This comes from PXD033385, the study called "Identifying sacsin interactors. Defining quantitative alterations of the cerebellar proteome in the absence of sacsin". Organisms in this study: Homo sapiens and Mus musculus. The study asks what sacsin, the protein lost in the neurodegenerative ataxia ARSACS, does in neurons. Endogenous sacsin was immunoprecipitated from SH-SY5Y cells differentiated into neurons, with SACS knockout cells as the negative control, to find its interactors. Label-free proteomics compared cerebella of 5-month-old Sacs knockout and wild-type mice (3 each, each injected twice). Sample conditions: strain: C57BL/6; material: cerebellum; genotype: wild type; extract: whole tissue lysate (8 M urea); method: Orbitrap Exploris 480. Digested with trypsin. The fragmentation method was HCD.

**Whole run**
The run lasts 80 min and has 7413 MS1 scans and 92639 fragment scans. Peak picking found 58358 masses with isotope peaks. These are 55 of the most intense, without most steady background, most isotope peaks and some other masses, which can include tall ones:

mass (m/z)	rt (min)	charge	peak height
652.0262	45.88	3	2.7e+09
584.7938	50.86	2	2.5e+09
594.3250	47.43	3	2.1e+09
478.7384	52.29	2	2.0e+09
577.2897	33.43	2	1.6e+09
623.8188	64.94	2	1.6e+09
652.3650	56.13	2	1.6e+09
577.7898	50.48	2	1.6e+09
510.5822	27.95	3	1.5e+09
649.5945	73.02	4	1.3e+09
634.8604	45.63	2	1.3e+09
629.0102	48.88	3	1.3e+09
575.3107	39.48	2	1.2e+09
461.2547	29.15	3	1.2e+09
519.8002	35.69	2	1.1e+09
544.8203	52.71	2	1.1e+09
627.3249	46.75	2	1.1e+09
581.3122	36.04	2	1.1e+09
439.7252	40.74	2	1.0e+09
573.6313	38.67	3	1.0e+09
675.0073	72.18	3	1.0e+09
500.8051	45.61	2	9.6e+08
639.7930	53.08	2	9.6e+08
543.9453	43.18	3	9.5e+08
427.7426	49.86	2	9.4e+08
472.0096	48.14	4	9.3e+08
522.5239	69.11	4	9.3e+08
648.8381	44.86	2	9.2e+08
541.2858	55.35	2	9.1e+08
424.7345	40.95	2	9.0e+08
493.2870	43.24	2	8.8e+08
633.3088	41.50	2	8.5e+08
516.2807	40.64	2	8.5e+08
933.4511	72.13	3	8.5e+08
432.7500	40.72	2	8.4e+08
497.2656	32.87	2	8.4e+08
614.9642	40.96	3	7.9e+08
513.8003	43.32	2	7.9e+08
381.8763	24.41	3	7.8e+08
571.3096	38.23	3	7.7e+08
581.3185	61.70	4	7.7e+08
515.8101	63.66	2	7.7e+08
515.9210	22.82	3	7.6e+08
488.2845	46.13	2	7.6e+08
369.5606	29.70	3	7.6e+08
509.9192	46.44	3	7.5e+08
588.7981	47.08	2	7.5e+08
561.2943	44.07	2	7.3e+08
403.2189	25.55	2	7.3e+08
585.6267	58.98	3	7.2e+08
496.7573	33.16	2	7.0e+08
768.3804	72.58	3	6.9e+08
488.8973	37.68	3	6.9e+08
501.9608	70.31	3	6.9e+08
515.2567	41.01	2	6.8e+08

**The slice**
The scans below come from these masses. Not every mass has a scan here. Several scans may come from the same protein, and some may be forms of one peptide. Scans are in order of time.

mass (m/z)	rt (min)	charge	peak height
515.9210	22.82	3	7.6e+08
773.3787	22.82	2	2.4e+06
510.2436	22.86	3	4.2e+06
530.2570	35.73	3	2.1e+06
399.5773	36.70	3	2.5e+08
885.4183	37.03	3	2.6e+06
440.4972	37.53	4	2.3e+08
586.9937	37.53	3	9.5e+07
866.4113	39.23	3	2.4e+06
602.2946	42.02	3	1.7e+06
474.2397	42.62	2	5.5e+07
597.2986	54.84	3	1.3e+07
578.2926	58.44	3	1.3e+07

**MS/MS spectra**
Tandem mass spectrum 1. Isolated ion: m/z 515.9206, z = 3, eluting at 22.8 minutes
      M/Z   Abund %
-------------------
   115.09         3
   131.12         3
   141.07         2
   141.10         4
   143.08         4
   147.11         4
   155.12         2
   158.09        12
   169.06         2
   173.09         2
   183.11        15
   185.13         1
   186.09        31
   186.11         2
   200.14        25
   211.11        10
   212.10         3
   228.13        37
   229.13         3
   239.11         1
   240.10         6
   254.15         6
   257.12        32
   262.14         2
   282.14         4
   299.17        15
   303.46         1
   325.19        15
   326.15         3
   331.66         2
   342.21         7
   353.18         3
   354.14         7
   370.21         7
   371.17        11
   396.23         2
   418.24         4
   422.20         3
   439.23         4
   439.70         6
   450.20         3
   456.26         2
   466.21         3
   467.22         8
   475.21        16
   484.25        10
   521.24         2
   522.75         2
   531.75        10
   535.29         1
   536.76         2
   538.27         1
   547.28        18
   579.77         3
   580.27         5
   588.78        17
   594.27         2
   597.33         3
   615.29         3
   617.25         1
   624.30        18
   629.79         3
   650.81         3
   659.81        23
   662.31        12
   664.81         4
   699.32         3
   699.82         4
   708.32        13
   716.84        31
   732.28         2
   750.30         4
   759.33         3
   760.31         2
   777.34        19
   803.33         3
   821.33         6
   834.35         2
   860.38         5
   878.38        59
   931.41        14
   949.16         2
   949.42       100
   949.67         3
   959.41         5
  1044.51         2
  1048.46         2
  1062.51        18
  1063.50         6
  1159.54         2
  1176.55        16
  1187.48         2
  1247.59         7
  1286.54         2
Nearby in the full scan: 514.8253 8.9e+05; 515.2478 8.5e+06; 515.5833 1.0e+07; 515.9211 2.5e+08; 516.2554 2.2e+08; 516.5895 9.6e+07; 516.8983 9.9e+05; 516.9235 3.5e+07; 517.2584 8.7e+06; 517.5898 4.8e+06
Marked peaks: 147.11 is y1 +K, 262.14 is y2 +D, 418.24 is y3 +R, 547.28 is y4 +E, 662.31 is y5 +D, 331.66 is y5++, 777.34 is y6 +D, 878.38 is y7 +T, 439.70 is y7++, 949.42 is y8 +A, 475.21 is y8++, 1062.51 is y9 +I, 531.75 is y9++, 1176.55 is y10 +N, 588.78 is y10++, 1247.59 is y11 +A, 624.30 is y11++, 659.81 is y12++ +A, 716.84 is y13++ +N, 228.13 is b2 +IN, 299.17 is b3 +A, 370.21 is b4 +A, 484.25 is b5 +N, 597.33 is b6 +I, 759.33 is y6-H2O, 760.31 is y6-NH3, 860.38 is y7-H2O, 931.41 is y8-H2O, 466.21 is y8-H2O++, 522.75 is y9-H2O++, 1159.54 is y10-NH3, 579.77 is y10-H2O++, 615.29 is y11-H2O++, 650.81 is y12-H2O++, 708.32 is y13-NH3++, 211.11 is b2-NH3, 282.14 is b3-NH3, 353.18 is b4-NH3, 467.22 is b5-NH3, 200.14 is a2, 342.21 is a4, 456.26 is a5, 115.09 is internal AA-CO, 143.08 is internal AA, 158.09 is internal NA-CO, 173.09 is internal AT, 185.13 is internal IA, 186.09 is internal NA, 257.12 is internal NAA, 371.17 is internal NAAN
Interpretation: INAANIATDDERDK
Confidence: confident

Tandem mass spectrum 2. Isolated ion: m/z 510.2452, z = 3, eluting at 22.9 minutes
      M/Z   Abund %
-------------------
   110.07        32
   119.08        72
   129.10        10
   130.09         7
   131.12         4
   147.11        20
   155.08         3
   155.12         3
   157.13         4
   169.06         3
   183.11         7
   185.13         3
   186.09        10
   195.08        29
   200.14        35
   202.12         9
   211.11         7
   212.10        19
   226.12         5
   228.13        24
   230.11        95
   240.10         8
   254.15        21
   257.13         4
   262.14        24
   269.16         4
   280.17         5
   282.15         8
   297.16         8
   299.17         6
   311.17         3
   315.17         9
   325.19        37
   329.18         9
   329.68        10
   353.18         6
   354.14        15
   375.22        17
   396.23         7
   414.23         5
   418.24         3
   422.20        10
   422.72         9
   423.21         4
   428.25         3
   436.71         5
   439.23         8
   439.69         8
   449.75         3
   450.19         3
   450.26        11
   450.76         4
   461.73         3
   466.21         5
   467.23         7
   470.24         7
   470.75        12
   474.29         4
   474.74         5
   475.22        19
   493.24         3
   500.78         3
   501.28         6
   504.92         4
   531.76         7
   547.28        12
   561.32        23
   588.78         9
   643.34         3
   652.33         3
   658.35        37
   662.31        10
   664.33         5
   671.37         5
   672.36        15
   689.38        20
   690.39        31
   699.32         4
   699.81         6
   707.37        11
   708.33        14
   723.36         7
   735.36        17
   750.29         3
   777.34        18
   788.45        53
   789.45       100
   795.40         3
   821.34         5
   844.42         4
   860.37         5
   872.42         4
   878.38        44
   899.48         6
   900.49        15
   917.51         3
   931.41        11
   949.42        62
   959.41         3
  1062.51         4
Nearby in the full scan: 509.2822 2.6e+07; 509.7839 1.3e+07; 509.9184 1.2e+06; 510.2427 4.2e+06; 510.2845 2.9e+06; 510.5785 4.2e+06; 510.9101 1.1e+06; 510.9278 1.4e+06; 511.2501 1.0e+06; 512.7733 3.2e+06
Marked peaks: -
Interpretation: no peptide assigned

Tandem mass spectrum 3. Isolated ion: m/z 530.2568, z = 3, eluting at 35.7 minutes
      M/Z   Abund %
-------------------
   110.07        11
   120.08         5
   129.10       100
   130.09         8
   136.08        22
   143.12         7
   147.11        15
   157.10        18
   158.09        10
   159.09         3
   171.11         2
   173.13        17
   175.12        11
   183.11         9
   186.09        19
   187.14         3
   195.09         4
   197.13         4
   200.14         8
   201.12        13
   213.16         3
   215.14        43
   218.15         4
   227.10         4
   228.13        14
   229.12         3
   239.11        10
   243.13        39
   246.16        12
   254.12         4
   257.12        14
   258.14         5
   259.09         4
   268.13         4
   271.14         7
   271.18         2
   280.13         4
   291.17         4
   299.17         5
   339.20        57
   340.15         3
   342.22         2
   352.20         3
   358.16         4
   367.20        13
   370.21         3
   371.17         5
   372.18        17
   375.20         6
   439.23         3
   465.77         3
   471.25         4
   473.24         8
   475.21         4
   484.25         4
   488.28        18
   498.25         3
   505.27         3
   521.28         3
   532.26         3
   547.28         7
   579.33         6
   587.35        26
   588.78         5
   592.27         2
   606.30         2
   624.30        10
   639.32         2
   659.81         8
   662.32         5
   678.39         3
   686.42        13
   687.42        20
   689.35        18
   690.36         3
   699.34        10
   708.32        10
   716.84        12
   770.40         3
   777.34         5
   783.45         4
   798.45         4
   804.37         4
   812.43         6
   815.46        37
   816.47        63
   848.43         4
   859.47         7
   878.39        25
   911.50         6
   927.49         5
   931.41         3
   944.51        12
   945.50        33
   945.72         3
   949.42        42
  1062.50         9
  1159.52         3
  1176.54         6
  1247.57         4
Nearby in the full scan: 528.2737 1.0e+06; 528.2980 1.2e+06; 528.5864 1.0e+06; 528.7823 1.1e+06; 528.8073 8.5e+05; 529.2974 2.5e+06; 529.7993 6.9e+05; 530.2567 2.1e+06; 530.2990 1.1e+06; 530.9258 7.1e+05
Relative to scan 1, the neutral mass is about 43.01 Da heavier. The peaks in common include that scan's y8++, y9, y10, y10++, y11, y11++, y12++ and y13++. Moved by the same mass: that scan's b2 to 271.14.
Marked peaks: 147.11 is y1 +K, 547.28 is y4 +ERD, 662.32 is y5 +D, 777.34 is y6 +D, 878.39 is y7 +T, 949.42 is y8 +A, 475.21 is y8++, 1062.50 is y9 +I, 1176.54 is y10 +N, 588.78 is y10++, 1247.57 is y11 +A, 624.30 is y11++, 659.81 is y12++ +A, 716.84 is y13++ +N, 157.10 is b1 +(carb)-I, 271.14 is b2 +N, 812.43 is b8, 130.09 is y1-NH3, 931.41 is y8-H2O, 1159.52 is y10-NH3, 708.32 is y13-NH3++, 254.12 is b2-NH3, 129.10 is a1, 257.12 is internal NAA, 299.17 is internal ANI, 371.17 is internal NAAN
Interpretation: (carb)-INAANIATDDERDK
Confidence: probable

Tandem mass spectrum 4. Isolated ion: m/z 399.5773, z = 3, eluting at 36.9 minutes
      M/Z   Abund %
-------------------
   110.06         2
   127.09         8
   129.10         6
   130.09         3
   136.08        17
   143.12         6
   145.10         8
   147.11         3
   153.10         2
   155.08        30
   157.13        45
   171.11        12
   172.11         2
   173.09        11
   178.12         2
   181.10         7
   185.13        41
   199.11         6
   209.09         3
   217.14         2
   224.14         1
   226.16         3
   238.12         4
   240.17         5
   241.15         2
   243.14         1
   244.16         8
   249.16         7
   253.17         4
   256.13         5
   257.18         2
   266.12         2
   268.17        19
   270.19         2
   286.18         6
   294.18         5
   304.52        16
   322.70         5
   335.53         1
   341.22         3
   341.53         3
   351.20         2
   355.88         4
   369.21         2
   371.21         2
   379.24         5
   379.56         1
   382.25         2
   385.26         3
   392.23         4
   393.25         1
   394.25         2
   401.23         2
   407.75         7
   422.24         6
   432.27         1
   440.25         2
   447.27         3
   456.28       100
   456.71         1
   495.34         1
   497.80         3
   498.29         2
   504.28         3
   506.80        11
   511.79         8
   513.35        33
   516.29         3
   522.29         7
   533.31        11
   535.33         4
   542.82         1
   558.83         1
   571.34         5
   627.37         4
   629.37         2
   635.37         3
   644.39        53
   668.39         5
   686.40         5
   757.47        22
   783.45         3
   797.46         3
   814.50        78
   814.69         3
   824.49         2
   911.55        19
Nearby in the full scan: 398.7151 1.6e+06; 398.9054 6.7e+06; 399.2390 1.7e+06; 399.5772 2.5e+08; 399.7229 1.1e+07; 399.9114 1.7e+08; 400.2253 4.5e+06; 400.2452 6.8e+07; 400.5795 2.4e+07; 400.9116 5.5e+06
Marked peaks: 147.11 is y1 +K, 244.16 is y2 +P, 513.35 is y4 +IR, 257.18 is y4++, 644.39 is y5 +M, 322.70 is y5++, 757.47 is y6 +L, 379.24 is y6++, 814.50 is y7 +G, 407.75 is y7++, 911.55 is y8 +P, 456.28 is y8++, 304.52 is y8+++, 506.80 is y9++ +T, 185.13 is b2 +LA, 286.18 is b3 +T, 440.25 is b5 +PG, 797.46 is b8 +LMI, 129.10 is y1-H2O, 130.09 is y1-NH3, 226.16 is y2-H2O, 382.25 is y3-H2O, 495.34 is y4-H2O, 627.37 is y5-NH3, 497.80 is y9-H2O++, 498.29 is y9-NH3++, 533.31 is y10-H2O++, 268.17 is b3-H2O, 422.24 is b5-H2O, 535.33 is b6-H2O, 157.13 is a2, 127.09 is internal PG-CO, 143.12 is internal GL-CO, 145.10 is internal AT-CO, 155.08 is internal PG, 171.11 is internal GL, 173.09 is internal AT, 181.10 is internal TP-H2O, 199.11 is internal TP, 238.12 is internal TPG-H2O, 256.13 is internal TPG, 270.19 is internal IR, 369.21 is internal TPGL, 401.23 is internal MIR, 668.39 is internal PGLMIR
Interpretation: LATPGLMIRPK
Confidence: confident

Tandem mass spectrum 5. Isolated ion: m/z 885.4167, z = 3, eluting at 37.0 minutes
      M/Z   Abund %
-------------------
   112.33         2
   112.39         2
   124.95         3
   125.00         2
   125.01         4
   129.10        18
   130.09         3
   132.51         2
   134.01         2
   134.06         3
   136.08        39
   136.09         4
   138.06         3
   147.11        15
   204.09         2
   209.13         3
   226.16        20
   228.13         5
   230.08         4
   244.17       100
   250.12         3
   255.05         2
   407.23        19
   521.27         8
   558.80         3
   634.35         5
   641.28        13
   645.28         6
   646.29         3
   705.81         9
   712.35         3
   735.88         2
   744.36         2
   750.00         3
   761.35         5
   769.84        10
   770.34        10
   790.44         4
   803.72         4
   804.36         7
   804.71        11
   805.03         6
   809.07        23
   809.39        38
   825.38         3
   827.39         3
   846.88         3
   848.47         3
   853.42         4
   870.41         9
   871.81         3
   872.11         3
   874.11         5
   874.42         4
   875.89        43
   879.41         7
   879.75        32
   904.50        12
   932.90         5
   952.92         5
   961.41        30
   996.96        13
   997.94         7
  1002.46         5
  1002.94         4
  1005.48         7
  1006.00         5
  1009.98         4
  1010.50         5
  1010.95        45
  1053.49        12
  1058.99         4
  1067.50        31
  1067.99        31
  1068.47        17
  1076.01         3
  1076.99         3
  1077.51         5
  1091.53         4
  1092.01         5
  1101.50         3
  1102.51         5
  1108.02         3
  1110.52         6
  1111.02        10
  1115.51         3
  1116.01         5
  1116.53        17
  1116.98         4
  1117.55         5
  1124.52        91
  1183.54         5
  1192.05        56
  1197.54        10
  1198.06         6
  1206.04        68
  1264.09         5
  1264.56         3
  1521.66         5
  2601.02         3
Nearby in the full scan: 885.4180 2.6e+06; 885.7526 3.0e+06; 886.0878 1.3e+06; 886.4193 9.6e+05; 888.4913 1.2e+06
Marked peaks: 147.11 is y1 +K, 244.17 is y2 +P, 407.23 is y3 +Y, 521.27 is y4 +N, 634.35 is y5 +L, 790.44 is y7 +GV, 904.50 is y8 +N, 1005.48 is y17++, 809.07 is y20+++ +VC(cam)R, 230.08 is b2 +ND, 645.28 is b5 +VC(cam)R, 705.81 is b11++, 769.84 is b12++ +Q, 875.89 is b14++ +PD, 932.90 is b15++ +N, 961.41 is b16++ +G, 1010.95 is b17++ +V, 1067.50 is b18++ +L, 1124.52 is b19++ +N, 1206.04 is b20++ +Y, 129.10 is y1-H2O, 130.09 is y1-NH3, 226.16 is y2-H2O, 1101.50 is b9-NH3, 1264.56 is b10-NH3, 1521.66 is b12-NH3, 1058.99 is b18-NH3++, 1115.51 is b19-H2O++, 1116.01 is b19-NH3++, 1197.54 is b20-NH3++, 879.41 is prec-H2O+++, 879.75 is prec-NH3+++, 228.13 is internal LN, 136.08 is imm Y, 770.34 is b12++ 13C, 809.39 is y20+++ 13C
Interpretation: NDVC(cam)RPGRYYEQPDNGVLNYPK
Confidence: confident

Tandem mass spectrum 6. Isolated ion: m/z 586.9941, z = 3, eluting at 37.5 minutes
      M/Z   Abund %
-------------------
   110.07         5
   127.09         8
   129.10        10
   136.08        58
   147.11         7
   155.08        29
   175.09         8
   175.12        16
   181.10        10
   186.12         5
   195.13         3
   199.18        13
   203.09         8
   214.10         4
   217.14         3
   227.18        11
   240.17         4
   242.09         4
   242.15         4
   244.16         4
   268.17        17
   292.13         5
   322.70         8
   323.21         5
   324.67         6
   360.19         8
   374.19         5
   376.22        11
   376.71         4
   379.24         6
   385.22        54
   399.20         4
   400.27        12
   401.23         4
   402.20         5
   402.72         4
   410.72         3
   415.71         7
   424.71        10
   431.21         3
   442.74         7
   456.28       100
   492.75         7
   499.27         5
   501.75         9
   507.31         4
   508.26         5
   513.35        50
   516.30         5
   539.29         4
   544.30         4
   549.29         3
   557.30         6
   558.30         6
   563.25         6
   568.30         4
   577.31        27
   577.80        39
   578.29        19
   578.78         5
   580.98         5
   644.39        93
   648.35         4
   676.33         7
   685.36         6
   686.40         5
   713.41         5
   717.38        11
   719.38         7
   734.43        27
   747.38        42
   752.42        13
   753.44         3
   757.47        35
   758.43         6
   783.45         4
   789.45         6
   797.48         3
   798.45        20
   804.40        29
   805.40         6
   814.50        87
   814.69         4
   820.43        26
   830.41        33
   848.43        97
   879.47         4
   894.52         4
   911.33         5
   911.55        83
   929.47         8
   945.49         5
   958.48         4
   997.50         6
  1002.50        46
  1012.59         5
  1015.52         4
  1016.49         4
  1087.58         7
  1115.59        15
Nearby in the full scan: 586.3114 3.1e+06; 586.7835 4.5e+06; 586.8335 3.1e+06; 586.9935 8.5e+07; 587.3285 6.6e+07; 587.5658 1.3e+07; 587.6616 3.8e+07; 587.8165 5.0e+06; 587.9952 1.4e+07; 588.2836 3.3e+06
Against scan 4, the neutral mass is about 562.25 Da heavier. The peaks in common include that scan's y4, y5, y5++, y6, y6++, y7, y8 and y8++. Moved by the same mass: scan 4's b2 to 747.38 (b6 here), b3 to 848.43 (b7 here), b5 to 1002.50 (b9 here).
Marked peaks: 147.11 is y1 +K, 244.16 is y2 +P, 400.27 is y3 +R, 513.35 is y4 +I, 644.39 is y5 +M, 322.70 is y5++, 757.47 is y6 +L, 379.24 is y6++, 814.50 is y7 +G, 911.55 is y8 +P, 456.28 is y8++, 1012.59 is y9 +T, 734.43 is y13++, 798.45 is y14++ +Q, 292.13 is b2 +YQ, 563.25 is b4 +DR, 747.38 is b6 +LA, 374.19 is b6++, 848.43 is b7 +T, 424.71 is b7++, 1002.50 is b9 +PG, 501.75 is b9++, 1115.59 is b10 +L, 558.30 is b10++, 129.10 is y1-H2O, 797.48 is y7-NH3, 894.52 is y8-NH3, 789.45 is y14-H2O++, 830.41 is b7-H2O, 415.71 is b7-H2O++, 492.75 is b9-H2O++, 549.29 is b10-H2O++, 719.38 is a6, 820.43 is a7, 1087.58 is a10, 580.98 is prec-H2O+++, 127.09 is internal PG-CO, 155.08 is internal PG, 268.17 is internal PGL, 399.20 is internal PGLM, 401.23 is internal MIR, 136.08 is imm Y
Interpretation: YQDRLATPGLMIRPK
Confidence: confident

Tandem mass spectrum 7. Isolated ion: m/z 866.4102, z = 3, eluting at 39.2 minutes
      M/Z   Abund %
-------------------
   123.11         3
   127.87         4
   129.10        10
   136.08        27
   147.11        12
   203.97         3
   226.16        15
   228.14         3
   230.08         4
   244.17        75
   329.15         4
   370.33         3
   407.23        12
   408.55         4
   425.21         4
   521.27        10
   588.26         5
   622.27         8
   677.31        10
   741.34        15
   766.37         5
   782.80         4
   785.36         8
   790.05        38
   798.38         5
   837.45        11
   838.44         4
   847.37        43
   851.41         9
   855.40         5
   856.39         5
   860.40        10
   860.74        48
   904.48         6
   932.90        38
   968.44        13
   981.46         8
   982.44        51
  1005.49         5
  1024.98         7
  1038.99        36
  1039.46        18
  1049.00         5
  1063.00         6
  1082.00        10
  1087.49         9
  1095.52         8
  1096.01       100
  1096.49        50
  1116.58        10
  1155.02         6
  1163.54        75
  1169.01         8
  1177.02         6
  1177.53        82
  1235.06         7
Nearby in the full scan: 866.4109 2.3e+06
Relative to scan 5, this peptide measures about 57.02 Da lighter. Recurring here: that scan's b2, y1, y2, y3, y4, y8 and y17++. Shifted by that mass, divided by the ion's charge: scan 5's b5 to 588.26, b11++ to 677.31, b12++ to 741.34, b14++ to 847.37, b16++ to 932.90.
Marked peaks: 147.11 is y1 +K, 244.17 is y2 +P, 407.23 is y3 +Y, 521.27 is y4 +N, 904.48 is y8, 1116.58 is y10 +PD, 1005.49 is y17++, 790.05 is y20+++ +VCR, 230.08 is b2 +ND, 329.15 is b3 +V, 588.26 is b5 +CR, 677.31 is b11++, 741.34 is b12++ +Q, 847.37 is b14++ +PD, 932.90 is b16++ +NG, 982.44 is b17++ +V, 1038.99 is b18++ +L, 1096.01 is b19++ +N, 1177.53 is b20++ +Y, 129.10 is y1-H2O, 226.16 is y2-H2O, 1087.49 is b19-NH3++, 1169.01 is b20-NH3++, 860.40 is prec-H2O+++, 860.74 is prec-NH3+++, 228.14 is internal LN, 136.08 is imm Y
Interpretation: NDVCRPGRYYEQPDNGVLNYPK
Confidence: confident

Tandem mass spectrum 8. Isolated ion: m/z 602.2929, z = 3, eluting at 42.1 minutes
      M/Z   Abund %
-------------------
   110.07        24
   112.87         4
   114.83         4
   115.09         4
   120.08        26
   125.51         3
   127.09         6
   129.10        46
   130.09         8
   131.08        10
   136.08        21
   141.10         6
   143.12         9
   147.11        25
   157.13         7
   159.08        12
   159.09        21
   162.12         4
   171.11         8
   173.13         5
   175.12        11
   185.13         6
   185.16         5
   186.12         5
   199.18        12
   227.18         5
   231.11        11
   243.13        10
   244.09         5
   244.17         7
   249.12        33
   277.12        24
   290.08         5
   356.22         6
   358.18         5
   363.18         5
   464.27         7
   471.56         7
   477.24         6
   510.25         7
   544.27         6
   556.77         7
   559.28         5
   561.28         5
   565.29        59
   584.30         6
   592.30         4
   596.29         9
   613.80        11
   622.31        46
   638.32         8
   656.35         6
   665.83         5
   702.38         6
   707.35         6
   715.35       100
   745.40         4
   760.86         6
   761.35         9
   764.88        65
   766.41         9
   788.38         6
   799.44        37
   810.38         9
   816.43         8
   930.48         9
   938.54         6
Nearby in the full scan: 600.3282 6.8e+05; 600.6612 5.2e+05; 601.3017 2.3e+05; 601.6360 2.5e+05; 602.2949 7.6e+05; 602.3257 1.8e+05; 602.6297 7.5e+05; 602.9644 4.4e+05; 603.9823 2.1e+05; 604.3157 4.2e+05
Marked peaks: 175.12 is y1 +R, 363.18 is y3 +MG, 510.25 is y4 +F, 565.29 is y9++, 622.31 is y10++ +N, 715.35 is y11++ +W, 764.88 is y12++ +V, 277.12 is b2 +EF, 556.77 is y9-NH3++, 613.80 is y10-NH3++, 358.18 is b3-H2O, 249.12 is a2, 596.29 is prec-H2O+++, 110.07 is imm H, 120.08 is imm F, 159.09 is imm W
Interpretation: EFVWNPRTHQFMGR
Confidence: confident

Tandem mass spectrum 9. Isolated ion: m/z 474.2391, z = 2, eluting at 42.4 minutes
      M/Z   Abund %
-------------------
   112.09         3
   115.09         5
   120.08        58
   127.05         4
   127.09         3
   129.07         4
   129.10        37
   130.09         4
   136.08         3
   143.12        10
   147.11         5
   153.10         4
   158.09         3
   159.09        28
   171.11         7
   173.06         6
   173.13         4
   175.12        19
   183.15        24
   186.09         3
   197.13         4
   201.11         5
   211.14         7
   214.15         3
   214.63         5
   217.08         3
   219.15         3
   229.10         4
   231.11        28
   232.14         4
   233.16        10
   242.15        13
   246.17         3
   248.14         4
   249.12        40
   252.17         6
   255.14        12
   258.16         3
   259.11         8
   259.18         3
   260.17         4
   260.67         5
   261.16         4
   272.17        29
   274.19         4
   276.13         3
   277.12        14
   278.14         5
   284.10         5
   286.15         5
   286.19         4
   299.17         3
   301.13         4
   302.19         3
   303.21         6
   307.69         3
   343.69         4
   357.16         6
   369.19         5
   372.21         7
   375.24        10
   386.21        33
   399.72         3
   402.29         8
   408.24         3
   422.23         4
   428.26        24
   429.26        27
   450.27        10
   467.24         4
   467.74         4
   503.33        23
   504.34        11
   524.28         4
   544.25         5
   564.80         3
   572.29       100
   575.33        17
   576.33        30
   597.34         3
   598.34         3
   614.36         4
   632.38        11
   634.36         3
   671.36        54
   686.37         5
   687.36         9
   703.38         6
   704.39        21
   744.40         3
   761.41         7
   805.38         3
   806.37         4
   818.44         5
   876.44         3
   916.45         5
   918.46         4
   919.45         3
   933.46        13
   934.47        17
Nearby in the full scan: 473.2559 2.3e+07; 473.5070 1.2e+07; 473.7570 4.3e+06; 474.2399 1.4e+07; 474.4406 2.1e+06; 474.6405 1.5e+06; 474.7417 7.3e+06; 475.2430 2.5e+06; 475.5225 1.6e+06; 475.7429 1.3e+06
Marked peaks: 175.12 is y1 +R, 272.17 is y2 +P, 386.21 is y3 +N, 572.29 is y4 +W, 671.36 is y5 +V, 818.44 is y6 +F, 277.12 is b2 +EF, 158.09 is y1-NH3, 255.14 is y2-NH3, 369.19 is y3-NH3, 278.14 is y4-NH3++, 259.11 is b2-H2O, 544.25 is b4-H2O, 249.12 is a2, 301.13 is internal WN, 112.09 is imm R-NH3, 120.08 is imm F, 159.09 is imm W
Interpretation: EFVWNPR
Confidence: confident

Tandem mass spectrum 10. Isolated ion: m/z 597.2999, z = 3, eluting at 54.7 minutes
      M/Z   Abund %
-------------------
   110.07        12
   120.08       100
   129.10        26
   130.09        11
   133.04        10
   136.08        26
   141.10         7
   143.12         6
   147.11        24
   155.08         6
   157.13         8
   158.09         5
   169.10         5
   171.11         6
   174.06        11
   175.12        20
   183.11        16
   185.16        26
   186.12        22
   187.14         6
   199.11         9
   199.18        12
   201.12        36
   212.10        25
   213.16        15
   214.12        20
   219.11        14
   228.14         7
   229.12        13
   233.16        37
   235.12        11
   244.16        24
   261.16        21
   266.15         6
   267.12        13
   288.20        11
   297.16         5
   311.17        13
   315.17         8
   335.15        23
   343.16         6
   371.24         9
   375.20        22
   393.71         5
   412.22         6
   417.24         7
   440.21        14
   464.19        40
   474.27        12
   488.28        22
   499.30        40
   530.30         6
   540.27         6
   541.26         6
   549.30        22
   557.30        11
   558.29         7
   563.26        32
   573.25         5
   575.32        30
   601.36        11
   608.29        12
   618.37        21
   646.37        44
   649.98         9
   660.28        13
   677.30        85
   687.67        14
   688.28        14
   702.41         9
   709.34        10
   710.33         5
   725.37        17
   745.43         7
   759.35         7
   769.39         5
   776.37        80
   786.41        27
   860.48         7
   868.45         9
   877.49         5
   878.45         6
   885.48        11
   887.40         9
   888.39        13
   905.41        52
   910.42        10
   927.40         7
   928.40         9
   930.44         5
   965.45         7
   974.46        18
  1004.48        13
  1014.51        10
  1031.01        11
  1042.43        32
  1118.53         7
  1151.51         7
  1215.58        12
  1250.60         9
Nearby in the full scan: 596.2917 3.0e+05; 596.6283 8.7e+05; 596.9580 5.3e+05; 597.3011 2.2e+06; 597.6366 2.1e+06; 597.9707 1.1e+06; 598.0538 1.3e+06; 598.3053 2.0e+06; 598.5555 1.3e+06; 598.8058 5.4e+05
Marked peaks: 175.12 is y1 +R, 335.15 is y2 +C(cam), 464.19 is y3 +E, 563.26 is y4 +V, 677.30 is y5 +N, 776.37 is y6 +V, 905.41 is y7 +E, 1004.48 is y8 +V, 1118.53 is y9 +N, 1215.58 is y10 +P, 608.29 is y10++, 261.16 is b2 +FL, 375.20 is b3 +N, 474.27 is b4 +V, 575.32 is b5 +T, 786.41 is b7 +PN, 885.48 is b8 +V, 158.09 is y1-NH3, 759.35 is y6-NH3, 887.40 is y7-H2O, 888.39 is y7-NH3, 558.29 is b5-NH3, 769.39 is b7-NH3, 868.45 is b8-NH3, 233.16 is a2, 171.11 is internal TP-CO, 183.11 is internal VT-H2O, 186.12 is internal NV-CO, 199.11 is internal TP, 201.12 is internal VT, 212.10 is internal PN, 214.12 is internal NV, 228.14 is internal LN, 229.12 is internal VE, 297.16 is internal NVT-H2O, 311.17 is internal PNV, 315.17 is internal NVT, 343.16 is internal NVE, 412.22 is internal NVTP, 440.21 is internal PNVE, 120.08 is imm F, 133.04 is imm C(cam)
Interpretation: FLNVTPNVEVNVEC(cam)R
Confidence: confident

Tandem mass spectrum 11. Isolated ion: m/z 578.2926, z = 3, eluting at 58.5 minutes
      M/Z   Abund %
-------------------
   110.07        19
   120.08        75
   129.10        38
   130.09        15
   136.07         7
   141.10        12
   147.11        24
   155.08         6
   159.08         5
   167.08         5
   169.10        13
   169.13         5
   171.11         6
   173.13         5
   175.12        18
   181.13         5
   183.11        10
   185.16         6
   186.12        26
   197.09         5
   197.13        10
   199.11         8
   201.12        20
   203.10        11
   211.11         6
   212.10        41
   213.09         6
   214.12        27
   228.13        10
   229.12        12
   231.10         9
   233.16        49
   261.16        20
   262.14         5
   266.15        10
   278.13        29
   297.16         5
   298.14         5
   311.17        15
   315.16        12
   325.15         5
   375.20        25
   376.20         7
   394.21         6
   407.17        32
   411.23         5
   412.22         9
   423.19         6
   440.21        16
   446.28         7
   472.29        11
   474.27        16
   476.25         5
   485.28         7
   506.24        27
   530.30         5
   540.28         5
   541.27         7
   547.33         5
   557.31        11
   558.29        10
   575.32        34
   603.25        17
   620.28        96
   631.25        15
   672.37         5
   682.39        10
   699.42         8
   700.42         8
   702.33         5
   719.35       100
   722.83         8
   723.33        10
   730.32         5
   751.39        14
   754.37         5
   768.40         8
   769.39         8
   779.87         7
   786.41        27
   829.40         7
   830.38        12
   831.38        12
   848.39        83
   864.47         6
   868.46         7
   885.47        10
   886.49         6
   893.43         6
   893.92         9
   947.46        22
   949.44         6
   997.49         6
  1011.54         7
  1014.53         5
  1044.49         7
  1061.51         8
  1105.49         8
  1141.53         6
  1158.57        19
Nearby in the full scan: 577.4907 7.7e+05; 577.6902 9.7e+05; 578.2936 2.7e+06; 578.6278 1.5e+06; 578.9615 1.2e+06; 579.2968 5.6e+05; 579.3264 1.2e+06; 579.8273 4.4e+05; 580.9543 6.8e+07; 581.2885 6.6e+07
Against scan 10, this peptide measures about 57.02 Da lighter. Shared peaks include scan 10's b2, b3, b4, b5, b7 and y1. Moved by the same mass: that scan's y2 to 278.13, y3 to 407.17, y4 to 506.24, y5 to 620.28, y6 to 719.35.
Marked peaks: 175.12 is y1 +R, 278.13 is y2 +C, 407.17 is y3 +E, 506.24 is y4 +V, 620.28 is y5 +N, 719.35 is y6 +V, 848.39 is y7 +E, 947.46 is y8 +V, 1061.51 is y9 +N, 1158.57 is y10 +P, 261.16 is b2 +FL, 375.20 is b3 +N, 474.27 is b4 +V, 575.32 is b5 +T, 672.37 is b6 +P, 786.41 is b7 +N, 1014.53 is b9 +VE, 603.25 is y5-NH3, 702.33 is y6-NH3, 830.38 is y7-H2O, 831.38 is y7-NH3, 1044.49 is y9-NH3, 1141.53 is y10-NH3, 557.31 is b5-H2O, 558.29 is b5-NH3, 768.40 is b7-H2O, 769.39 is b7-NH3, 868.46 is b8-NH3, 997.49 is b9-NH3, 233.16 is a2, 446.28 is a4, 547.33 is a5, 171.11 is internal TP-CO, 173.13 is internal VT-CO, 183.11 is internal VT-H2O, 186.12 is internal NV-CO, 199.11 is internal TP, 201.12 is internal VT, 211.11 is internal VE-H2O, 212.10 is internal PN, 214.12 is internal NV, 228.13 is internal LN, 229.12 is internal VE, 297.16 is internal NVT-H2O, 311.17 is internal PNV, 315.16 is internal NVT, 412.22 is internal NVTP, 440.21 is internal PNVE, 120.08 is imm F
Interpretation: FLNVTPNVEVNVECR
Confidence: confident

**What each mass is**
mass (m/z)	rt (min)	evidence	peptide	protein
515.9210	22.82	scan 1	INAANIATDDERDK	Atp1b2
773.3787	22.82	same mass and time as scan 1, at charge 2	INAANIATDDERDK	Atp1b2
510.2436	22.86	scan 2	unknown	-
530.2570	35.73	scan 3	(carb)-INAANIATDDERDK	Atp1b2
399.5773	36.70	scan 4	LATPGLMIRPK	Atp1b2
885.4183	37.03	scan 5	NDVC(cam)RPGRYYEQPDNGVLNYPK	Atp1b2
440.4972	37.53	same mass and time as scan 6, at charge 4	YQDRLATPGLMIRPK	Atp1b2
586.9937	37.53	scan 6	YQDRLATPGLMIRPK	Atp1b2
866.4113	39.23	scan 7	NDVCRPGRYYEQPDNGVLNYPK	Atp1b2
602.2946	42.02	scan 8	EFVWNPRTHQFMGR	Atp1b2
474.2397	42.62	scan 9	EFVWNPR	Atp1b2
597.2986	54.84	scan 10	FLNVTPNVEVNVEC(cam)R	Atp1b2
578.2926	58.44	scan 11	FLNVTPNVEVNVECR	Atp1b2

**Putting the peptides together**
- Scans 1, 3, 4, 5, 6, 7, 8, 9, 10 and 11: 7 peptides of Sodium/potassium-transporting ATPase subunit beta-2 (Atp1b2, P14231). These scans cover residues 19-32, 73-87, 126-147 and 248-276 of its 290 residues.